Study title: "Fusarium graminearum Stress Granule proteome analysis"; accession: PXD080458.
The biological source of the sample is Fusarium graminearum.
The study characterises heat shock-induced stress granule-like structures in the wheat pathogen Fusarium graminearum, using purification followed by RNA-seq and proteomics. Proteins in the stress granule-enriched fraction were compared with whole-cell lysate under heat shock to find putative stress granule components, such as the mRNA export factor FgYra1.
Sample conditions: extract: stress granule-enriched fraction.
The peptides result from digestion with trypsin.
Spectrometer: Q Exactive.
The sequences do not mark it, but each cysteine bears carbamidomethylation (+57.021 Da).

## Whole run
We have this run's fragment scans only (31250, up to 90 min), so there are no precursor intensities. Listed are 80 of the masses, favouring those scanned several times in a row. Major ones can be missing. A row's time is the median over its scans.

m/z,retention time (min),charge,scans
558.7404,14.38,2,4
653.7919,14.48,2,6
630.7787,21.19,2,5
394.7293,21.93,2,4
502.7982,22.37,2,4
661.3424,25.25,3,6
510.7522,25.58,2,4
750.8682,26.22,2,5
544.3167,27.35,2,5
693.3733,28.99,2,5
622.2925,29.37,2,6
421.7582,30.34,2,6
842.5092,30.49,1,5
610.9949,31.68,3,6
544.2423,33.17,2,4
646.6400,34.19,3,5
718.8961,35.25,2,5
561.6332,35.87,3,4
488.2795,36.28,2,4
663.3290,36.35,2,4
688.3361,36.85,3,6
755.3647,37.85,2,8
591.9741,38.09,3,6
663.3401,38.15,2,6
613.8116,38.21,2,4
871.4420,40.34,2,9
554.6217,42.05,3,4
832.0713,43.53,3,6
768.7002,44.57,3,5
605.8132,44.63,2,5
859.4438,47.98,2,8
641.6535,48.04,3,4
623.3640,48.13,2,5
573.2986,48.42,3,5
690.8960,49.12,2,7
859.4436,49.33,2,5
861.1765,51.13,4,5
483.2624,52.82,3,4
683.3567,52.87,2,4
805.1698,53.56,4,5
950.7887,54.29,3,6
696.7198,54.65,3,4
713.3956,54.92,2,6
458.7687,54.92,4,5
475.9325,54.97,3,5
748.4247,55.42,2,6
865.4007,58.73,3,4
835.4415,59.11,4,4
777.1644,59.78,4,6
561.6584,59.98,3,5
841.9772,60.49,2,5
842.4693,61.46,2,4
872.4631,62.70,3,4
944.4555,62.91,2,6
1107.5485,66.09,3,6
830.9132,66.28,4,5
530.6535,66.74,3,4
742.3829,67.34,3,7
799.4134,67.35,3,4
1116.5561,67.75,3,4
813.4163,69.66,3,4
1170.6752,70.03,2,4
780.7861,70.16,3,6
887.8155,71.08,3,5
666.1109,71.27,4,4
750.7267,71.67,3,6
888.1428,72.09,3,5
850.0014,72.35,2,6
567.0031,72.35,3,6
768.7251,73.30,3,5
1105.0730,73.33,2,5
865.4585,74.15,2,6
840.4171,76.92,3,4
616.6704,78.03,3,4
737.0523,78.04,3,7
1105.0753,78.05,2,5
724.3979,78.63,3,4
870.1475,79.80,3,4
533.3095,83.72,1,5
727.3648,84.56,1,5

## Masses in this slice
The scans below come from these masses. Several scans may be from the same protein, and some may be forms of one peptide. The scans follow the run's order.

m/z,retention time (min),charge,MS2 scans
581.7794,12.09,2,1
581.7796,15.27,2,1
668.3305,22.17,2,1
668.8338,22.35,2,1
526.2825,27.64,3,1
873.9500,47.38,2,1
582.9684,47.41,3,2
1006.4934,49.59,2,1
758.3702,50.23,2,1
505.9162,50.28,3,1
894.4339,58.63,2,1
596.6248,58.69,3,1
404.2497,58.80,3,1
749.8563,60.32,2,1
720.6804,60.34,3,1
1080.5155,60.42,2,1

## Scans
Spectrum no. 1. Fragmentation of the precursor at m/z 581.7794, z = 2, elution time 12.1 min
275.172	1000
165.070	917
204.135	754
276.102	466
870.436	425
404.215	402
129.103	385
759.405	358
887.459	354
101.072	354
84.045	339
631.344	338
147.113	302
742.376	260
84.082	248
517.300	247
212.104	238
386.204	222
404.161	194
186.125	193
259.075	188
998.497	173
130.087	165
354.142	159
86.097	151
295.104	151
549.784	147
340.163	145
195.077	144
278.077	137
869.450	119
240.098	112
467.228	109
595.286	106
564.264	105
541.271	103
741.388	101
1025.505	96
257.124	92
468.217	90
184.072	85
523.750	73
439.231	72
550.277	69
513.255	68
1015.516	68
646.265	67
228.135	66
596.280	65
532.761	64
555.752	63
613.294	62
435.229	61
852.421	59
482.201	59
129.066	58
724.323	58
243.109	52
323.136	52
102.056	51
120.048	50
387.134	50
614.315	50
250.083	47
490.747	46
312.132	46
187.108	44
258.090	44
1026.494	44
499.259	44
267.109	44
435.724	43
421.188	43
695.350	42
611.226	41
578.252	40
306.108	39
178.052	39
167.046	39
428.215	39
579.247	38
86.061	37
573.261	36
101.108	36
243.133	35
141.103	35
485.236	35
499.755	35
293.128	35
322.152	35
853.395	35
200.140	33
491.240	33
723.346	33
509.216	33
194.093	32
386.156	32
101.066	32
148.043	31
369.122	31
Best candidate: M[Oxidation]QQQNLEAGK, probability 0.99
Source protein: Vesicular-fusion protein sec17 (FUG_LOCUS356266, A0A4U9F9Y6, Gibberella zeae)
Peak annotations: Imm-E-H2O 84.045, Imm-K-NH3 84.082, Imm-L/I 86.097, Imm-Q 101.072, Imm-K 101.108, Imm-E 102.056, a1 120.048, internal-AG 129.066, y1-H2O 129.103, y1-NH3 130.087, y1 147.113, y2-H2O 186.125, y2-NH3 187.108, internal-NL-CO 200.140, y2 204.135, b2-CH4SO 212.104, internal-NL 228.135, internal-QN 243.109, internal-LE 243.133, internal-QQ 257.124, b2-H2O 258.090, b2-NH3 259.075, y3 275.172, b2 276.102, b3-CH4SO 340.163, y4-H2O 386.204, b3-NH3 387.134, b3 404.161, y4 404.215, internal-NLEA 428.215, y8-H2O(2+) 435.229, y8-NH3(2+) 435.724, internal-QNLE 485.236, y9-H2O(2+) 499.259, y9-NH3(2+) 499.755, y5 517.300, prec-CH4SO(2+) 549.784, y6-NH3 614.315, y6 631.344, b5 646.265, b6-CH4SO 695.350, y7-H2O 741.388, y7-NH3 742.376, y7 759.405, y8-H2O 869.450, y8-NH3 870.436, y8 887.459, y9-NH3 998.497, y9 1015.516

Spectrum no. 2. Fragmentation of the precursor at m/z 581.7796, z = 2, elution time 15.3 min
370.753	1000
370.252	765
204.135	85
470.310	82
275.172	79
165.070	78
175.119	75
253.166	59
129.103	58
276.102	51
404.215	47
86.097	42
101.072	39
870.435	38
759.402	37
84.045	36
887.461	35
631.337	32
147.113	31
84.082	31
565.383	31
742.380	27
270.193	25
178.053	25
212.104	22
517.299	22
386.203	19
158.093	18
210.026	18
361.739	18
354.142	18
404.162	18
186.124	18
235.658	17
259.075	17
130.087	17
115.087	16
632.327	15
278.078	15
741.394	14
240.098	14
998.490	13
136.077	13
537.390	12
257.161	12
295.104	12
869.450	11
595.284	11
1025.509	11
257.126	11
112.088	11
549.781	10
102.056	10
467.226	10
The same precursor as scan 1, but 3 min later. Shared peaks include scan 1's y1, y2, y3, y4, y5, y6, y7 and y8.
Best candidate: M[Oxidation]QQQNLEAGK, probability 0.99
Source protein: Vesicular-fusion protein sec17 (FUG_LOCUS356266, A0A4U9F9Y6, Gibberella zeae)
Peak annotations: Imm-E-H2O 84.045, Imm-K-NH3 84.082, Imm-L/I 86.097, Imm-Q 101.072, Imm-E 102.056, y1-H2O 129.103, y1-NH3 130.087, y1 147.113, y2-H2O 186.124, y2 204.135, b2-CH4SO 212.104, y3-H2O 257.161, b2-NH3 259.075, y3 275.172, b2 276.102, y4-H2O 386.203, b3 404.162, y4 404.215, y5 517.299, prec-CH4SO(2+) 549.781, y6 631.337, y7-H2O 741.394, y7-NH3 742.380, y7 759.402, y8-H2O 869.450, y8-NH3 870.435, y8 887.461, y9-NH3 998.490

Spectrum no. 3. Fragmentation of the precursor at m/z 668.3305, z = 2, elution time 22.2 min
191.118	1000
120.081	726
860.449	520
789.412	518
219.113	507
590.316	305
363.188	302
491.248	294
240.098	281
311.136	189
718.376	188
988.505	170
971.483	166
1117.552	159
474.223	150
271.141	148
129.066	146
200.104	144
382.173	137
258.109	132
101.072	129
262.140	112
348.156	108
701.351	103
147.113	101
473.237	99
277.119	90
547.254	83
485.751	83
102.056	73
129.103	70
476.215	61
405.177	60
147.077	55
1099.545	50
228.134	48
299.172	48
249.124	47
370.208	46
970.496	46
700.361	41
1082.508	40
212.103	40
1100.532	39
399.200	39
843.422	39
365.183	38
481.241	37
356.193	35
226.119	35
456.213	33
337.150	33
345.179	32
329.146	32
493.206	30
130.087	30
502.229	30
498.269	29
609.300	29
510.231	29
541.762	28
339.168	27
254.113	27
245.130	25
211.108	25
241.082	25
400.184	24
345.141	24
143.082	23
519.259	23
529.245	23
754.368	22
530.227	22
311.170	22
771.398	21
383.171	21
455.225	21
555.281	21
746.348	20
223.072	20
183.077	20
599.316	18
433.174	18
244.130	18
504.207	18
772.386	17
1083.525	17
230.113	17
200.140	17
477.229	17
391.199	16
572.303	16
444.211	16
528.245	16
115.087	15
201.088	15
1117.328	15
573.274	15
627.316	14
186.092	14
Best candidate: AFEQAAQVQTDK, probability 0.99
Source protein: Vesicular-fusion protein sec17 (FUG_LOCUS356266, A0A4U9F9Y6, Gibberella zeae)
Peak annotations: Imm-Q 101.072, Imm-E 102.056, internal-AA-CO 115.087, Imm-F 120.081, y1-H2O 129.103, y1-NH3 130.087, internal-AA 143.082, y1 147.113, a2 191.118, internal-QA 200.104, internal-QV-CO 200.140, internal-QT-H2O 212.103, b2 219.113, internal-QV 228.134, internal-QT 230.113, internal-EQ-H2O 240.098, y2-H2O 244.130, internal-FE-CO 249.124, internal-EQ 258.109, y2 262.140, internal-QAA 271.141, internal-FE 277.119, internal-AQV 299.172, internal-EQA-H2O 311.136, internal-EQA 329.146, internal-QTD 345.141, y3-H2O 345.179, b3 348.156, internal-QVQ 356.193, y3 363.188, internal-AAQV 370.208, internal-QAAQ 399.200, internal-EQAA 400.184, internal-FEQ 405.177, internal-VQTD 444.211, y4-H2O 473.237, y4-NH3 474.223, b4 476.215, y9-H2O(2+) 485.751, y4 491.248, a5 519.259, b5-H2O 529.245, b5-NH3 530.227, b5 547.254, y5-H2O 572.303, y5 590.316, y6-H2O 700.361, y6-NH3 701.351, y6 718.376, b7 746.348, y7-H2O 771.398, y7-NH3 772.386, y7 789.412, y8-NH3 843.422, y8 860.449, y9-H2O 970.496, y9-NH3 971.483, y9 988.505, y10-H2O 1099.545, y10-NH3 1100.532, y10 1117.552

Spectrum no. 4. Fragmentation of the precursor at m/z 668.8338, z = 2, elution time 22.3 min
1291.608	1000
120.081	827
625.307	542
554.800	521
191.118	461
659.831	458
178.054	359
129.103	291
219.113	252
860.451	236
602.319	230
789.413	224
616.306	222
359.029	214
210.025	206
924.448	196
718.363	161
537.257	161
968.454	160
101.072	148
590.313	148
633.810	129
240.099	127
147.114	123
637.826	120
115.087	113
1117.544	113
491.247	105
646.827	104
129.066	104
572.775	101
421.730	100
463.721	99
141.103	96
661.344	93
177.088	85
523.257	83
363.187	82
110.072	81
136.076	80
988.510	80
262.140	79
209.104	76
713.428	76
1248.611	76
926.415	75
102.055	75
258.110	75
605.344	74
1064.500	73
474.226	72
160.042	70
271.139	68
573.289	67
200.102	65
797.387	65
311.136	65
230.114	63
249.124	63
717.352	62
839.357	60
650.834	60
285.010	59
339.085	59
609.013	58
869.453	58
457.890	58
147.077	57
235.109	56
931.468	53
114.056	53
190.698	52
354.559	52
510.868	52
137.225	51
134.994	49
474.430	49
Best candidate: AFEQAAQVQTDK via the M+1 peak, probability 0.99
Source protein: Vesicular-fusion protein sec17 (FUG_LOCUS356266, A0A4U9F9Y6, Gibberella zeae)
Peak annotations: Imm-Q 101.072, Imm-E 102.055, Imm-F 120.081, y1-H2O 129.103, y1 147.114, a2 191.118, b2 219.113, y2 262.140, internal-QAA 271.139, y3 363.187, y8-H2O(2+) 421.730, y4-NH3 474.226, y4 491.247, y5-NH3 573.289, y5 590.313, y6 718.363, y7 789.413, y8 860.451, y9 988.510, y10 1117.544

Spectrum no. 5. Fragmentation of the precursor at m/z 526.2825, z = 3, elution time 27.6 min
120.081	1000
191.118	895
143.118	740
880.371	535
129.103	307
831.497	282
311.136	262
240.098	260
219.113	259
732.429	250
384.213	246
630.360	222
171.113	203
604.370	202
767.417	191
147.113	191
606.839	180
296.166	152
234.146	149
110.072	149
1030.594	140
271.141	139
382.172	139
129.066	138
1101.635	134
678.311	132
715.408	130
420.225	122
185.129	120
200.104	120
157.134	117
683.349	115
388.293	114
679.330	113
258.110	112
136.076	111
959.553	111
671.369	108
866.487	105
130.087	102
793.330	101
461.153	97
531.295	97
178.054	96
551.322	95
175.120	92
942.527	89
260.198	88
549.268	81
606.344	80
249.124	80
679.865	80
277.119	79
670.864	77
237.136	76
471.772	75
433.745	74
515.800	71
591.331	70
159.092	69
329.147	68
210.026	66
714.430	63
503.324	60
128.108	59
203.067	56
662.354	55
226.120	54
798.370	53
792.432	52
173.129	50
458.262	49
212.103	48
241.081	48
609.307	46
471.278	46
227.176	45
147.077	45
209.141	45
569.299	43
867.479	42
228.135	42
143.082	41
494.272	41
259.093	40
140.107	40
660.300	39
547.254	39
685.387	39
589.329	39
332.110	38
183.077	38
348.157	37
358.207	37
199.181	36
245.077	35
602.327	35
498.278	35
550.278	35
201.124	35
Against scan 3, this peptide measures about 241.18 Da heavier. Recurring here: that scan's b2, b3, b5 and y1. Moved by the same mass: that scan's y2 to 503.324 (y4 here), y3 to 604.370 (y5 here), y4 to 732.429 (y6 here), y5 to 831.497 (y7 here), y6 to 959.553 (y8 here).
Best candidate: AFEQAAQVQTDKLK, probability 0.99
Source protein: Vesicular-fusion protein sec17 (FUG_LOCUS356266, A0A4U9F9Y6, Gibberella zeae)
Peak annotations: Imm-F 120.081, y1-H2O 129.103, y1-NH3 130.087, y1 147.113, a2 191.118, b2 219.113, y2 260.198, internal-QAA 271.141, internal-EQA-H2O 311.136, internal-EQA 329.147, b3 348.157, y6-NH3(2+) 358.207, y3 388.293, internal-TDKL 458.262, y8-H2O(2+) 471.278, y8-NH3(2+) 471.772, y4 503.324, y9(2+) 515.800, b5 547.254, y10(2+) 551.322, y5 604.370, y11-H2O(2+) 606.344, y11-NH3(2+) 606.839, y12-H2O(2+) 670.864, y12-H2O(2+) M+1 671.369, y12(2+) 679.865, y6-NH3 715.408, y6 732.429, y7 831.497, y8-NH3 942.527, y8 959.553, y9 1030.594, y10 1101.635

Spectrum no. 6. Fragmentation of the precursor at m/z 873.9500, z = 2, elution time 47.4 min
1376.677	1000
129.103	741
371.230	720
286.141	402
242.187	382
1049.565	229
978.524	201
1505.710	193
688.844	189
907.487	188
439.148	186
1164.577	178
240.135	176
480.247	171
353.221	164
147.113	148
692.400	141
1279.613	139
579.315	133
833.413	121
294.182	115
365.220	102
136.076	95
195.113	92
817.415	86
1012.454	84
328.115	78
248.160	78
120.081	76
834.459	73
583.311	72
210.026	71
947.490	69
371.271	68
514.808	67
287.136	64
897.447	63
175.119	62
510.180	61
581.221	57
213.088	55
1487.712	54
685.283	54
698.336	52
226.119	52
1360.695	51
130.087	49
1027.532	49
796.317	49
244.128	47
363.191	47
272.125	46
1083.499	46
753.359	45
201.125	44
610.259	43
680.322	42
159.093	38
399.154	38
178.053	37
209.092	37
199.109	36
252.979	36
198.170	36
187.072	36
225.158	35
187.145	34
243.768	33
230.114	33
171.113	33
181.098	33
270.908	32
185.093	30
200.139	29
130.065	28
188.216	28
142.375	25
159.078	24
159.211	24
Best candidate: LKEPDDAANTLVDAFK, probability 0.99
Source protein: Vesicular-fusion protein sec17 (FUG_LOCUS356266, A0A4U9F9Y6, Gibberella zeae)
Peak annotations: Imm-F 120.081, y1-H2O 129.103, y1-NH3 130.087, y1 147.113, internal-DA-CO 159.078, internal-PD-CO 185.093, internal-DA 187.072, internal-PD 213.088, b2-NH3 225.158, b2 242.187, internal-VDA 286.141, internal-ANT 287.136, y2 294.182, internal-PDD 328.115, b3-H2O 353.221, y3 365.220, b3 371.230, internal-PDDA 399.154, y4 480.247, y5 579.315, b5 583.311, b6-H2O 680.322, y13(2+) 688.844, y6 692.400, b6 698.336, y14(2+) 753.359, y15(2+) 817.415, y8 907.487, y9 978.524, y10 1049.565, y11 1164.577, y12 1279.613, y13 1376.677, y14-H2O 1487.712, y14 1505.710

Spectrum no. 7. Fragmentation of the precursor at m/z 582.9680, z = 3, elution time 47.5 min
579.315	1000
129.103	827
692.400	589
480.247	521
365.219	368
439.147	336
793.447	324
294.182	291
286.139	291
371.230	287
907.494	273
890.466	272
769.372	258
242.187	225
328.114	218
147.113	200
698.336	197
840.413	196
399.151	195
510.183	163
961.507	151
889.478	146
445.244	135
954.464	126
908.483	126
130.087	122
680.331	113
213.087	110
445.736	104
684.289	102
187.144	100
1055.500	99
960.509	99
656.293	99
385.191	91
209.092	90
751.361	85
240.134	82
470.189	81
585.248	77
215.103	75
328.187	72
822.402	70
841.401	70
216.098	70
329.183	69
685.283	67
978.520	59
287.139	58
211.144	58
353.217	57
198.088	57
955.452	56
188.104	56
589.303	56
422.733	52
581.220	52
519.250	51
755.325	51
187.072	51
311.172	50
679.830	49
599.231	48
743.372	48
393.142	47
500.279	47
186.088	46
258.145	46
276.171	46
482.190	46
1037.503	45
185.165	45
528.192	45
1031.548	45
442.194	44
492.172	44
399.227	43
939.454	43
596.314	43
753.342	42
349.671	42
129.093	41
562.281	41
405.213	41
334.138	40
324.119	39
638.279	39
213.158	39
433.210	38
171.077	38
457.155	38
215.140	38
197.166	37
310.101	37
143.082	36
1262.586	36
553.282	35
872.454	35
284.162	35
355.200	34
Same neutral mass as scan 6, in a different charge state and at about the same time. The peaks in common include that scan's y1, y2, y3, y4, y5, y6, y8 and y9.
Best candidate: LKEPDDAANTLVDAFK, probability 0.99
Source protein: Vesicular-fusion protein sec17 (FUG_LOCUS356266, A0A4U9F9Y6, Gibberella zeae)
Peak annotations: y1-H2O 129.103, y1-NH3 130.087, internal-AA 143.082, y1 147.113, internal-LV-CO 185.165, internal-AN 186.088, internal-DA 187.072, internal-TL-CO 187.144, internal-NT-CO 188.104, internal-NT-H2O 198.088, internal-PD 213.087, internal-LV 213.158, internal-VD 215.103, internal-TL 215.140, internal-NT 216.098, internal-KE-H2O 240.134, b2 242.187, internal-KE 258.145, y2-H2O 276.171, internal-VDA 286.139, y2 294.182, internal-NTL-H2O 311.172, internal-PDD 328.114, internal-LVD 328.187, internal-NTL 329.183, internal-DAF 334.138, b6(2+) 349.671, b3-H2O 353.217, internal-KEP 355.200, y3 365.219, b3 371.230, b7(2+) 385.191, internal-PDDA 399.151, internal-LVDA 399.227, internal-VDAF 433.210, y8-H2O(2+) 445.244, y8-NH3(2+) 445.736, internal-EPDD 457.155, internal-PDDAA 470.189, y4 480.247, b10-H2O(2+) 519.250, y5 579.315, y13-H2O(2+) 679.830, b6-H2O 680.331, y6 692.400, b6 698.336, b7-H2O 751.361, b7 769.372, y7 793.447, b8-H2O 822.402, b8 840.413, y8-H2O 889.478, y8-NH3 890.466, y8 907.494, b9 954.464, y9-H2O 960.509, y9-NH3 961.507, y9 978.520, y10-H2O 1031.548, b10-H2O 1037.503, b10 1055.500, y12-NH3 1262.586

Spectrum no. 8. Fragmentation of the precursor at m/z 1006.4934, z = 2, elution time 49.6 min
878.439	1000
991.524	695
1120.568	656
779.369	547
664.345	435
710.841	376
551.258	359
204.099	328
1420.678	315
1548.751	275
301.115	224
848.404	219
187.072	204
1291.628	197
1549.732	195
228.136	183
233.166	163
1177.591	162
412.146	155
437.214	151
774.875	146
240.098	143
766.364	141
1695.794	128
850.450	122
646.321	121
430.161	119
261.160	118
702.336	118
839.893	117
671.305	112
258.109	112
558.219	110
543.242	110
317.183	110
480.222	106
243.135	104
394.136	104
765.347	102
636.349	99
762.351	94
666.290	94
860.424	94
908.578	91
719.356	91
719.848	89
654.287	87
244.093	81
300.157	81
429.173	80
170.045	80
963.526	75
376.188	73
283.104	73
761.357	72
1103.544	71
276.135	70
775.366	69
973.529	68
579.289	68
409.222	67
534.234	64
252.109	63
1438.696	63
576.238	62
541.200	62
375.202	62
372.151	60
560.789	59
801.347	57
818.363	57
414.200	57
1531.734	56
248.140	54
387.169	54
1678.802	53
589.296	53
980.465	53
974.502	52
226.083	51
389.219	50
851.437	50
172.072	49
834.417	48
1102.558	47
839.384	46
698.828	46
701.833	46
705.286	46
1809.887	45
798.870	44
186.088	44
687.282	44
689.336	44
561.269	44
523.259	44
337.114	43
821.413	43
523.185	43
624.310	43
Best candidate: unknown

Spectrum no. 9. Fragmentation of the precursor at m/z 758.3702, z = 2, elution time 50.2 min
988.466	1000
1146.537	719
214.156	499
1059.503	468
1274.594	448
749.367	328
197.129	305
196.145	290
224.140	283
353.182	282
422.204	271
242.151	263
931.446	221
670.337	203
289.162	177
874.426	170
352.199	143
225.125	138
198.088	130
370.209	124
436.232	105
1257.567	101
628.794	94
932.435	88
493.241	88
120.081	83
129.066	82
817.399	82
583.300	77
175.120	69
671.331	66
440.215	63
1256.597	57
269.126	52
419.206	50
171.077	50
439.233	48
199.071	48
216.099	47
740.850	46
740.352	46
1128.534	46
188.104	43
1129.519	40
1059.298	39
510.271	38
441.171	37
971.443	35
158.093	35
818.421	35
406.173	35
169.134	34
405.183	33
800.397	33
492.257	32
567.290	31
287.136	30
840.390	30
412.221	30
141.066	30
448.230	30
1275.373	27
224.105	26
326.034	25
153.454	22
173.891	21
Best candidate: QLQSAGGGFSFFGGR, probability 0.99
Source protein: Vesicular-fusion protein sec17 (FUG_LOCUS356266, A0A4U9F9Y6, Gibberella zeae)
Peak annotations: Imm-F 120.081, internal-AG 129.066, y1-NH3 158.093, y1 175.120, internal-QS-CO 188.104, internal-QS-H2O 198.088, a2 214.156, internal-QS 216.099, b2-H2O 224.140, b2-NH3 225.125, b2 242.151, internal-QSA-H2O 269.126, internal-QSA 287.136, y3 289.162, b3-H2O 352.199, b3-NH3 353.182, b3 370.209, y4-NH3 419.206, y4 436.232, b4-H2O 439.233, b4-NH3 440.215, b5-H2O 510.271, b6-H2O 567.290, y5 583.300, y13-H2O(2+) 628.794, y6 670.337, prec-H2O(2+) 749.367, y7 817.399, y8 874.426, y9 931.446, y10-NH3 971.443, y10 988.466, y11 1059.503, y12-H2O 1128.534, y12-NH3 1129.519, y12 1146.537, y13-NH3 1257.567, y13 1274.594

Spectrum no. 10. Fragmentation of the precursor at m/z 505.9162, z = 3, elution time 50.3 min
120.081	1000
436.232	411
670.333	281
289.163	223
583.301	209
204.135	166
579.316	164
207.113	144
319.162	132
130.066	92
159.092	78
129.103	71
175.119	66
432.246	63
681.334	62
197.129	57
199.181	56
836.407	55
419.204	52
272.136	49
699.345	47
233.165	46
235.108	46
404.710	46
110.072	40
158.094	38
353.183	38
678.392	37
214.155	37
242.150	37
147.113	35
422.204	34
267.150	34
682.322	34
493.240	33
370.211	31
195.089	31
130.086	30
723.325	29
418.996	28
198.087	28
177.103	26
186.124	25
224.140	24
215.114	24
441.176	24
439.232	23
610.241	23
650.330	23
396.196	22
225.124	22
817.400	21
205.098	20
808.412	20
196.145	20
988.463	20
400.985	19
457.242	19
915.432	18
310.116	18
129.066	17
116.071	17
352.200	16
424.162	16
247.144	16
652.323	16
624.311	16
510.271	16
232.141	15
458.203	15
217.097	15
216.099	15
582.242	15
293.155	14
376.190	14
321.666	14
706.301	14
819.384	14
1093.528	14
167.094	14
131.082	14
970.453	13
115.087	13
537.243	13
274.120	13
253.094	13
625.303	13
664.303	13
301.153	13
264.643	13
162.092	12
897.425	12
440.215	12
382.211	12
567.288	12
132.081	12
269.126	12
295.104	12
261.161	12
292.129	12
Same neutral mass as scan 9, in a different charge state and at about the same time. Shared peaks include that scan's b3, y1, y3, y4, y5, y6, y7 and y10.
Best candidate: QLQSAGGGFSFFGGR, probability 0.99
Source protein: Vesicular-fusion protein sec17 (FUG_LOCUS356266, A0A4U9F9Y6, Gibberella zeae)
Peak annotations: Imm-F 120.081, internal-AG 129.066, y1-NH3 158.094, y1 175.119, internal-GF-CO 177.103, internal-QS-H2O 198.087, internal-GF 205.098, internal-FS-CO 207.113, a2 214.155, y2-NH3 215.114, internal-QS 216.099, internal-FS-H2O 217.097, b2-H2O 224.140, b2-NH3 225.124, y2 232.141, internal-FS 235.108, b2 242.150, y3-NH3 272.136, internal-GFS-H2O 274.120, y3 289.163, internal-GFS 292.129, b3-H2O 352.200, b3-NH3 353.183, b3 370.211, y4-NH3 419.204, y4 436.232, b4-H2O 439.232, b4-NH3 440.215, b4 457.242, b5-H2O 510.271, b6-H2O 567.288, y5 583.301, b7-H2O 624.311, y6-H2O 652.323, y6 670.333, b8-H2O 681.334, b8-NH3 682.322, b8 699.345, y7 817.400, b10-H2O 915.432, y10-H2O 970.453, y10 988.463
Likely also present: LLGHDNWVFLDGK/3 at m/z 505.26, with y1 147.113, y2 204.135, y3 319.162, y4 432.246, y5 579.316, b6 650.330, b7 836.407, y9 1093.528

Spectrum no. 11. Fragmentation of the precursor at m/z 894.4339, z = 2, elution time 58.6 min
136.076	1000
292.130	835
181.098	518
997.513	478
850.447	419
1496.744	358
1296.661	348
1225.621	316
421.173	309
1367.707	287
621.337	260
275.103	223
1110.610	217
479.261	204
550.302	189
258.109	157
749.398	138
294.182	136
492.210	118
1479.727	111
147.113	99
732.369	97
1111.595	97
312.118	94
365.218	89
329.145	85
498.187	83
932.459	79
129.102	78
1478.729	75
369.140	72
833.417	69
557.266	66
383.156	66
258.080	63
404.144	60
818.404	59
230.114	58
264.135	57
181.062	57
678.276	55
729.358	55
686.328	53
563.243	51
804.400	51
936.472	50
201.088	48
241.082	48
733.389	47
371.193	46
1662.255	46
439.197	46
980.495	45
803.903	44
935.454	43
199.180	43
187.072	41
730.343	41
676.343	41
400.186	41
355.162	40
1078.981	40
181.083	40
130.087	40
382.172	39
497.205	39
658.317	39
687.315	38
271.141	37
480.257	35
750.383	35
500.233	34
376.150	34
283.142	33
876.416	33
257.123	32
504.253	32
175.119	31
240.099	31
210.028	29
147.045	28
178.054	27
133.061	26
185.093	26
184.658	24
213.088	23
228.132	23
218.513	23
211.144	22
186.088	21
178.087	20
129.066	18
Best candidate: YQEAADLFTQAANAFK, probability 0.99
Source protein: Vesicular-fusion protein sec17 (FUG_LOCUS356266, A0A4U9F9Y6, Gibberella zeae)
Peak annotations: y1-H2O 129.102, y1-NH3 130.087, Imm-Y 136.076, y1 147.113, internal-AN 186.088, internal-AD 187.072, internal-EA 201.088, internal-TQ 230.114, internal-QE-H2O 240.099, internal-AAN 257.123, internal-QE 258.109, a2 264.135, internal-QAA 271.141, b2-NH3 275.103, b2 292.130, y2 294.182, internal-QEA 329.145, y3 365.218, internal-AADL 371.193, internal-QEAA 400.186, b3-NH3 404.144, b3 421.173, y4 479.261, b4 492.210, y5 550.302, b5 563.243, y6 621.337, b6 678.276, y7-NH3 732.369, y7 749.398, y15-H2O(2+) 803.903, y15-NH3(2+) 804.400, y8-NH3 833.417, y8 850.447, y9-NH3 980.495, y9 997.513, y10 1110.610, y11 1225.621, y12 1296.661, y13 1367.707, y14-H2O 1478.729, y14-NH3 1479.727, y14 1496.744

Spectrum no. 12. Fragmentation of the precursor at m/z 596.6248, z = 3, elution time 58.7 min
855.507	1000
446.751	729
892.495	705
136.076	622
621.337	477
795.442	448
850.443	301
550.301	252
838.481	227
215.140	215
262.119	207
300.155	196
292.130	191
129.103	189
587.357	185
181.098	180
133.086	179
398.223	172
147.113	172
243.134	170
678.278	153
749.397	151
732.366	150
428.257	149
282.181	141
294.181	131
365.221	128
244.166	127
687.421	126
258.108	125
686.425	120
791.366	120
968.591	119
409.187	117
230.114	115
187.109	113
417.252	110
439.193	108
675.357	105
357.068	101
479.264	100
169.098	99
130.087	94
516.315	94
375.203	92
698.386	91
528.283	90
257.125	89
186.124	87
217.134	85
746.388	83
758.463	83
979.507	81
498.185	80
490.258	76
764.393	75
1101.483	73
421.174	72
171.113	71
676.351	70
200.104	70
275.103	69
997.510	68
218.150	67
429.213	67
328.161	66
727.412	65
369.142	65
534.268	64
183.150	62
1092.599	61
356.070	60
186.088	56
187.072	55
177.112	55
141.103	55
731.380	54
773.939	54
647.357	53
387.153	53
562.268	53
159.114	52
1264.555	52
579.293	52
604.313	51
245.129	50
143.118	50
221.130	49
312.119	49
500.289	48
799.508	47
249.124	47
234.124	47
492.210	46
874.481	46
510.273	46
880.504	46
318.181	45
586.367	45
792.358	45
The same neutral mass as scan 11, at another charge and at about the same time. Recurring here: scan 11's y2, y3, y4, y5, y6, y7, y8 and y9.
Best candidate: YQEAADLFTQAANAFK, probability 0.99
Source protein: Vesicular-fusion protein sec17 (FUG_LOCUS356266, A0A4U9F9Y6, Gibberella zeae)
Peak annotations: y1-H2O 129.103, y1-NH3 130.087, Imm-Y 136.076, y1 147.113, internal-AAN 257.125, internal-AAD 258.108, b2-NH3 275.103, b2 292.130, y2 294.181, internal-ADL 300.155, internal-AANA 328.161, y3 365.221, y7(2+) 375.203, internal-EAAD 387.153, b3 421.174, y4 479.264, y9-H2O(2+) 490.258, b4 492.210, y5 550.301, y6-NH3 604.313, y6 621.337, y13-H2O(2+) 675.357, b6 678.278, y7-NH3 732.366, y7 749.397, b7 791.366, y8 850.443, y9-H2O 979.507, y9 997.510, y10-H2O 1092.599

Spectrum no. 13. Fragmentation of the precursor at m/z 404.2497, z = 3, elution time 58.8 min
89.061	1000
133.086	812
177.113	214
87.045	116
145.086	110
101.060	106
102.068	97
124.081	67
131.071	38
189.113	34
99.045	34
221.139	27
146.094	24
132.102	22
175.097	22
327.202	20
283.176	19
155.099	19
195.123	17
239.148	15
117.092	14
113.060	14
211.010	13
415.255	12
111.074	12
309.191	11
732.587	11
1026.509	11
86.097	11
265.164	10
Best candidate: unknown

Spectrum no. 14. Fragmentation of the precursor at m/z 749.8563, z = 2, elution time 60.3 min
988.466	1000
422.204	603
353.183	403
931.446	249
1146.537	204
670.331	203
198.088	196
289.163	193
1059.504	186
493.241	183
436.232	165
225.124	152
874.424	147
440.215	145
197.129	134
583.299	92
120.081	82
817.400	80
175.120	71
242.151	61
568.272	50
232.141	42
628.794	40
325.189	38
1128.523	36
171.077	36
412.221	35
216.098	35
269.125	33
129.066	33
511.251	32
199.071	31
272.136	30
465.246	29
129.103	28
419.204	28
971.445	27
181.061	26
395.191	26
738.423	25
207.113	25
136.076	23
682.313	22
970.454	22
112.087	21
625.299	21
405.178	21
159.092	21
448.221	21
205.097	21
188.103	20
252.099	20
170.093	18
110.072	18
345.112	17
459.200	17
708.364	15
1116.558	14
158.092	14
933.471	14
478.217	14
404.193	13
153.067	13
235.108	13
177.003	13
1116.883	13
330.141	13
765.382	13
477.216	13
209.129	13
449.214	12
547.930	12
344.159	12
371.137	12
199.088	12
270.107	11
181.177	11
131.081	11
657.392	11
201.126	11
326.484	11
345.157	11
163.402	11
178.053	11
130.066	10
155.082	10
Compared with scan 9, the neutral mass is about 17.03 Da lighter. Recurring here: that scan's y5, y6, y7, y8, y9, y10, y11 and y12. Shifted by that mass: that scan's b2 to 225.124, b3 to 353.183.
Best candidate: [Gln->pyro-Glu]-QLQSAGGGFSFFGGR, probability 0.99
Source protein: Vesicular-fusion protein sec17 (FUG_LOCUS356266, A0A4U9F9Y6, Gibberella zeae)
Peak annotations: Imm-R-NH3 112.087, Imm-F 120.081, internal-AG 129.066, y1-NH3 158.092, y1 175.120, internal-QS-CO 188.103, a2 197.129, internal-QS-H2O 198.088, internal-GF 205.097, b2-H2O 207.113, internal-QS 216.098, b2 225.124, y2 232.141, internal-FS 235.108, internal-LQ 242.151, y3-NH3 272.136, y3 289.163, a3 325.189, internal-QSAG 344.159, b3 353.183, a4 412.221, y4-NH3 419.204, b4-H2O 422.204, y4 436.232, b4 440.215, b5-H2O 493.241, b5 511.251, b6 568.272, y5 583.299, b7 625.299, y13-H2O(2+) 628.794, y6 670.331, b8 682.313, y7 817.400, y8 874.424, y9 931.446, y10-H2O 970.454, y10-NH3 971.445, y10 988.466, y11 1059.504, y12-H2O 1128.523, y12 1146.537

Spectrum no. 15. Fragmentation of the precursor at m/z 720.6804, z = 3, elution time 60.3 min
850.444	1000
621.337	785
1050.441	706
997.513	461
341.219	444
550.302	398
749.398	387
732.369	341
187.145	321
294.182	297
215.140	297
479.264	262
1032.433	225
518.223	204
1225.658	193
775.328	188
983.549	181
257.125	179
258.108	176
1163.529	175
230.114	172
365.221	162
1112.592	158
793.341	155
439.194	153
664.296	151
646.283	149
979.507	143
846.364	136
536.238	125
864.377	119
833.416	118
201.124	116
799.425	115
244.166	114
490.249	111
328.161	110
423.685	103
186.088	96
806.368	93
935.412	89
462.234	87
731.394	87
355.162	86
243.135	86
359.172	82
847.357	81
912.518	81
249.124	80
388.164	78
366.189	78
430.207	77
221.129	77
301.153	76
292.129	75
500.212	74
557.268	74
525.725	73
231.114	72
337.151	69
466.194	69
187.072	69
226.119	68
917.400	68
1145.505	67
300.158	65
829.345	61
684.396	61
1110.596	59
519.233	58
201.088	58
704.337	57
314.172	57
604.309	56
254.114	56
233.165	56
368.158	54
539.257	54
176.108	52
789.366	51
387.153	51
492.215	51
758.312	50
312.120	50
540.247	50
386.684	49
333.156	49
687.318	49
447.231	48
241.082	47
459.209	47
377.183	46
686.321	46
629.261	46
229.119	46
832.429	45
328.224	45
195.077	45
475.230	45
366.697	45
Against scan 11, the neutral mass is about 372.17 Da heavier. The peaks in common include that scan's y3, y4, y5, y6, y7, y8, y9 and y10. Moved by the same mass: that scan's b2 to 664.296 (b5 here), b3 to 793.341 (b6 here), b4 to 864.377 (b7 here), b5 to 935.412 (b8 here), b6 to 1050.441 (b9 here).
Best candidate: EDKYQEAADLFTQAANAFK, probability 0.99
Source protein: Vesicular-fusion protein sec17 (FUG_LOCUS356266, A0A4U9F9Y6, Gibberella zeae)
Peak annotations: internal-AN 186.088, internal-AD 187.072, internal-EA 201.088, internal-DL-CO 201.124, internal-FT-CO 221.129, internal-DL 229.119, internal-TQ 230.114, internal-FT-H2O 231.114, internal-FT 249.124, internal-AAN 257.125, internal-QE 258.108, internal-YQ 292.129, y2 294.182, internal-ADL 300.158, internal-TQA 301.153, internal-AANA 328.161, internal-NAF 333.156, b3-H2O 355.162, internal-FTQ-H2O 359.172, y3 365.221, internal-FTQ 377.183, internal-EAAD 387.153, b6-H2O(2+) 388.164, b7-H2O(2+) 423.685, b8-H2O(2+) 459.209, y4-NH3 462.234, y4 479.264, internal-YQEA 492.215, b4-H2O 518.223, b9(2+) 525.725, b4 536.238, y5 550.302, y6-NH3 604.309, y6 621.337, b5-H2O 646.283, b5 664.296, y7-NH3 732.369, y7 749.398, b6-H2O 775.328, b6 793.341, y8-H2O 832.429, y8-NH3 833.416, b7-H2O 846.364, b7-NH3 847.357, y8 850.444, b7 864.377, b8-H2O 917.400, b8 935.412, y9-H2O 979.507, y9 997.513, b9-H2O 1032.433, b9 1050.441, y10 1110.596, b10 1163.529

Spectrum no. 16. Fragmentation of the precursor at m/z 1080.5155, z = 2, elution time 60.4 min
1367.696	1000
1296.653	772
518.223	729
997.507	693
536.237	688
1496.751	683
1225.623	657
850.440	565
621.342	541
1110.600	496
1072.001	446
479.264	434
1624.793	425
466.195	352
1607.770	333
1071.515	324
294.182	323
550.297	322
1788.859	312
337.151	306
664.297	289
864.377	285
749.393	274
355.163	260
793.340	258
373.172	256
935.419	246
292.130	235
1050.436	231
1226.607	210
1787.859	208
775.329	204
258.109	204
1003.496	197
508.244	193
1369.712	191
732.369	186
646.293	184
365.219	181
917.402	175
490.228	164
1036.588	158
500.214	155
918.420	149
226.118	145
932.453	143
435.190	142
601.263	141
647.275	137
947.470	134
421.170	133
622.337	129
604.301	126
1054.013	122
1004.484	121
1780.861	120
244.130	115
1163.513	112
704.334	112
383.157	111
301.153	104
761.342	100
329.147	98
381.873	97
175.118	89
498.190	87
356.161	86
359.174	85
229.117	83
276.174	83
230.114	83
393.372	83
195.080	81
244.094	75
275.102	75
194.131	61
The same neutral mass as scan 15, at another charge and at about the same time. Recurring here: scan 15's y3, y4, y5, y6, y7, y8, y9 and y10.
Best candidate: EDKYQEAADLFTQAANAFK, probability 0.99
Source protein: Vesicular-fusion protein sec17 (FUG_LOCUS356266, A0A4U9F9Y6, Gibberella zeae)
Peak annotations: internal-DL 229.117, internal-TQ 230.114, internal-DK 244.130, internal-QE 258.109, y2-H2O 276.174, internal-YQ 292.130, y2 294.182, internal-TQA 301.153, internal-QEA 329.147, b3-H2O 355.163, y3 365.219, b3 373.172, internal-YQE 421.170, y4 479.264, a4 508.244, b4-H2O 518.223, b4 536.237, y5 550.297, y6-NH3 604.301, y6 621.342, b5-H2O 646.293, b5-NH3 647.275, b5 664.297, y7-NH3 732.369, y7 749.393, b13-H2O(2+) 761.342, b6-H2O 775.329, b6 793.340, y8 850.440, b7 864.377, b8-H2O 917.402, b8 935.419, y9 997.507, b9 1050.436, prec-H2O(2+) 1071.515, prec-NH3(2+) 1072.001, y10 1110.600, b10 1163.513, y11 1225.623, y12 1296.653, y13 1367.696, y14 1496.751, y15-NH3 1607.770, y15 1624.793, y16 1787.859, y16 M+1 1788.859

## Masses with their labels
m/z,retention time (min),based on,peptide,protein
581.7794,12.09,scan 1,M[Oxidation]QQQNLEAGK,Vesicular-fusion protein sec17 (A0A4U9F9Y6)
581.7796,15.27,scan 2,M[Oxidation]QQQNLEAGK,Vesicular-fusion protein sec17 (A0A4U9F9Y6)
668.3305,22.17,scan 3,AFEQAAQVQTDK,Vesicular-fusion protein sec17 (A0A4U9F9Y6)
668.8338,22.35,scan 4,AFEQAAQVQTDK via the M+1 peak,Vesicular-fusion protein sec17 (A0A4U9F9Y6)
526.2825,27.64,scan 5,AFEQAAQVQTDKLK,Vesicular-fusion protein sec17 (A0A4U9F9Y6)
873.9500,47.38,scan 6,LKEPDDAANTLVDAFK,Vesicular-fusion protein sec17 (A0A4U9F9Y6)
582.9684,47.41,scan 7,LKEPDDAANTLVDAFK,Vesicular-fusion protein sec17 (A0A4U9F9Y6)
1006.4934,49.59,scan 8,no label,-
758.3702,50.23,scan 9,QLQSAGGGFSFFGGR,Vesicular-fusion protein sec17 (A0A4U9F9Y6)
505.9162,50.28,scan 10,QLQSAGGGFSFFGGR,Vesicular-fusion protein sec17 (A0A4U9F9Y6)
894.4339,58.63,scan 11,YQEAADLFTQAANAFK,Vesicular-fusion protein sec17 (A0A4U9F9Y6)
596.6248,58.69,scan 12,YQEAADLFTQAANAFK,Vesicular-fusion protein sec17 (A0A4U9F9Y6)
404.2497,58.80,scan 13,no label,-
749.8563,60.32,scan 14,[Gln->pyro-Glu]-QLQSAGGGFSFFGGR,Vesicular-fusion protein sec17 (A0A4U9F9Y6)
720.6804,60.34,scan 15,EDKYQEAADLFTQAANAFK,Vesicular-fusion protein sec17 (A0A4U9F9Y6)
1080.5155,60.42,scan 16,EDKYQEAADLFTQAANAFK,Vesicular-fusion protein sec17 (A0A4U9F9Y6)

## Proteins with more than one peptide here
- Scans 1, 2, 3, 4, 5, 6, 7, 9, 10, 11, 12, 14, 15 and 16: 7 peptides of Vesicular-fusion protein sec17 (FUG_LOCUS356266, A0A4U9F9Y6, Gibberella zeae). These scans cover residues 102-173 of its 379 residues.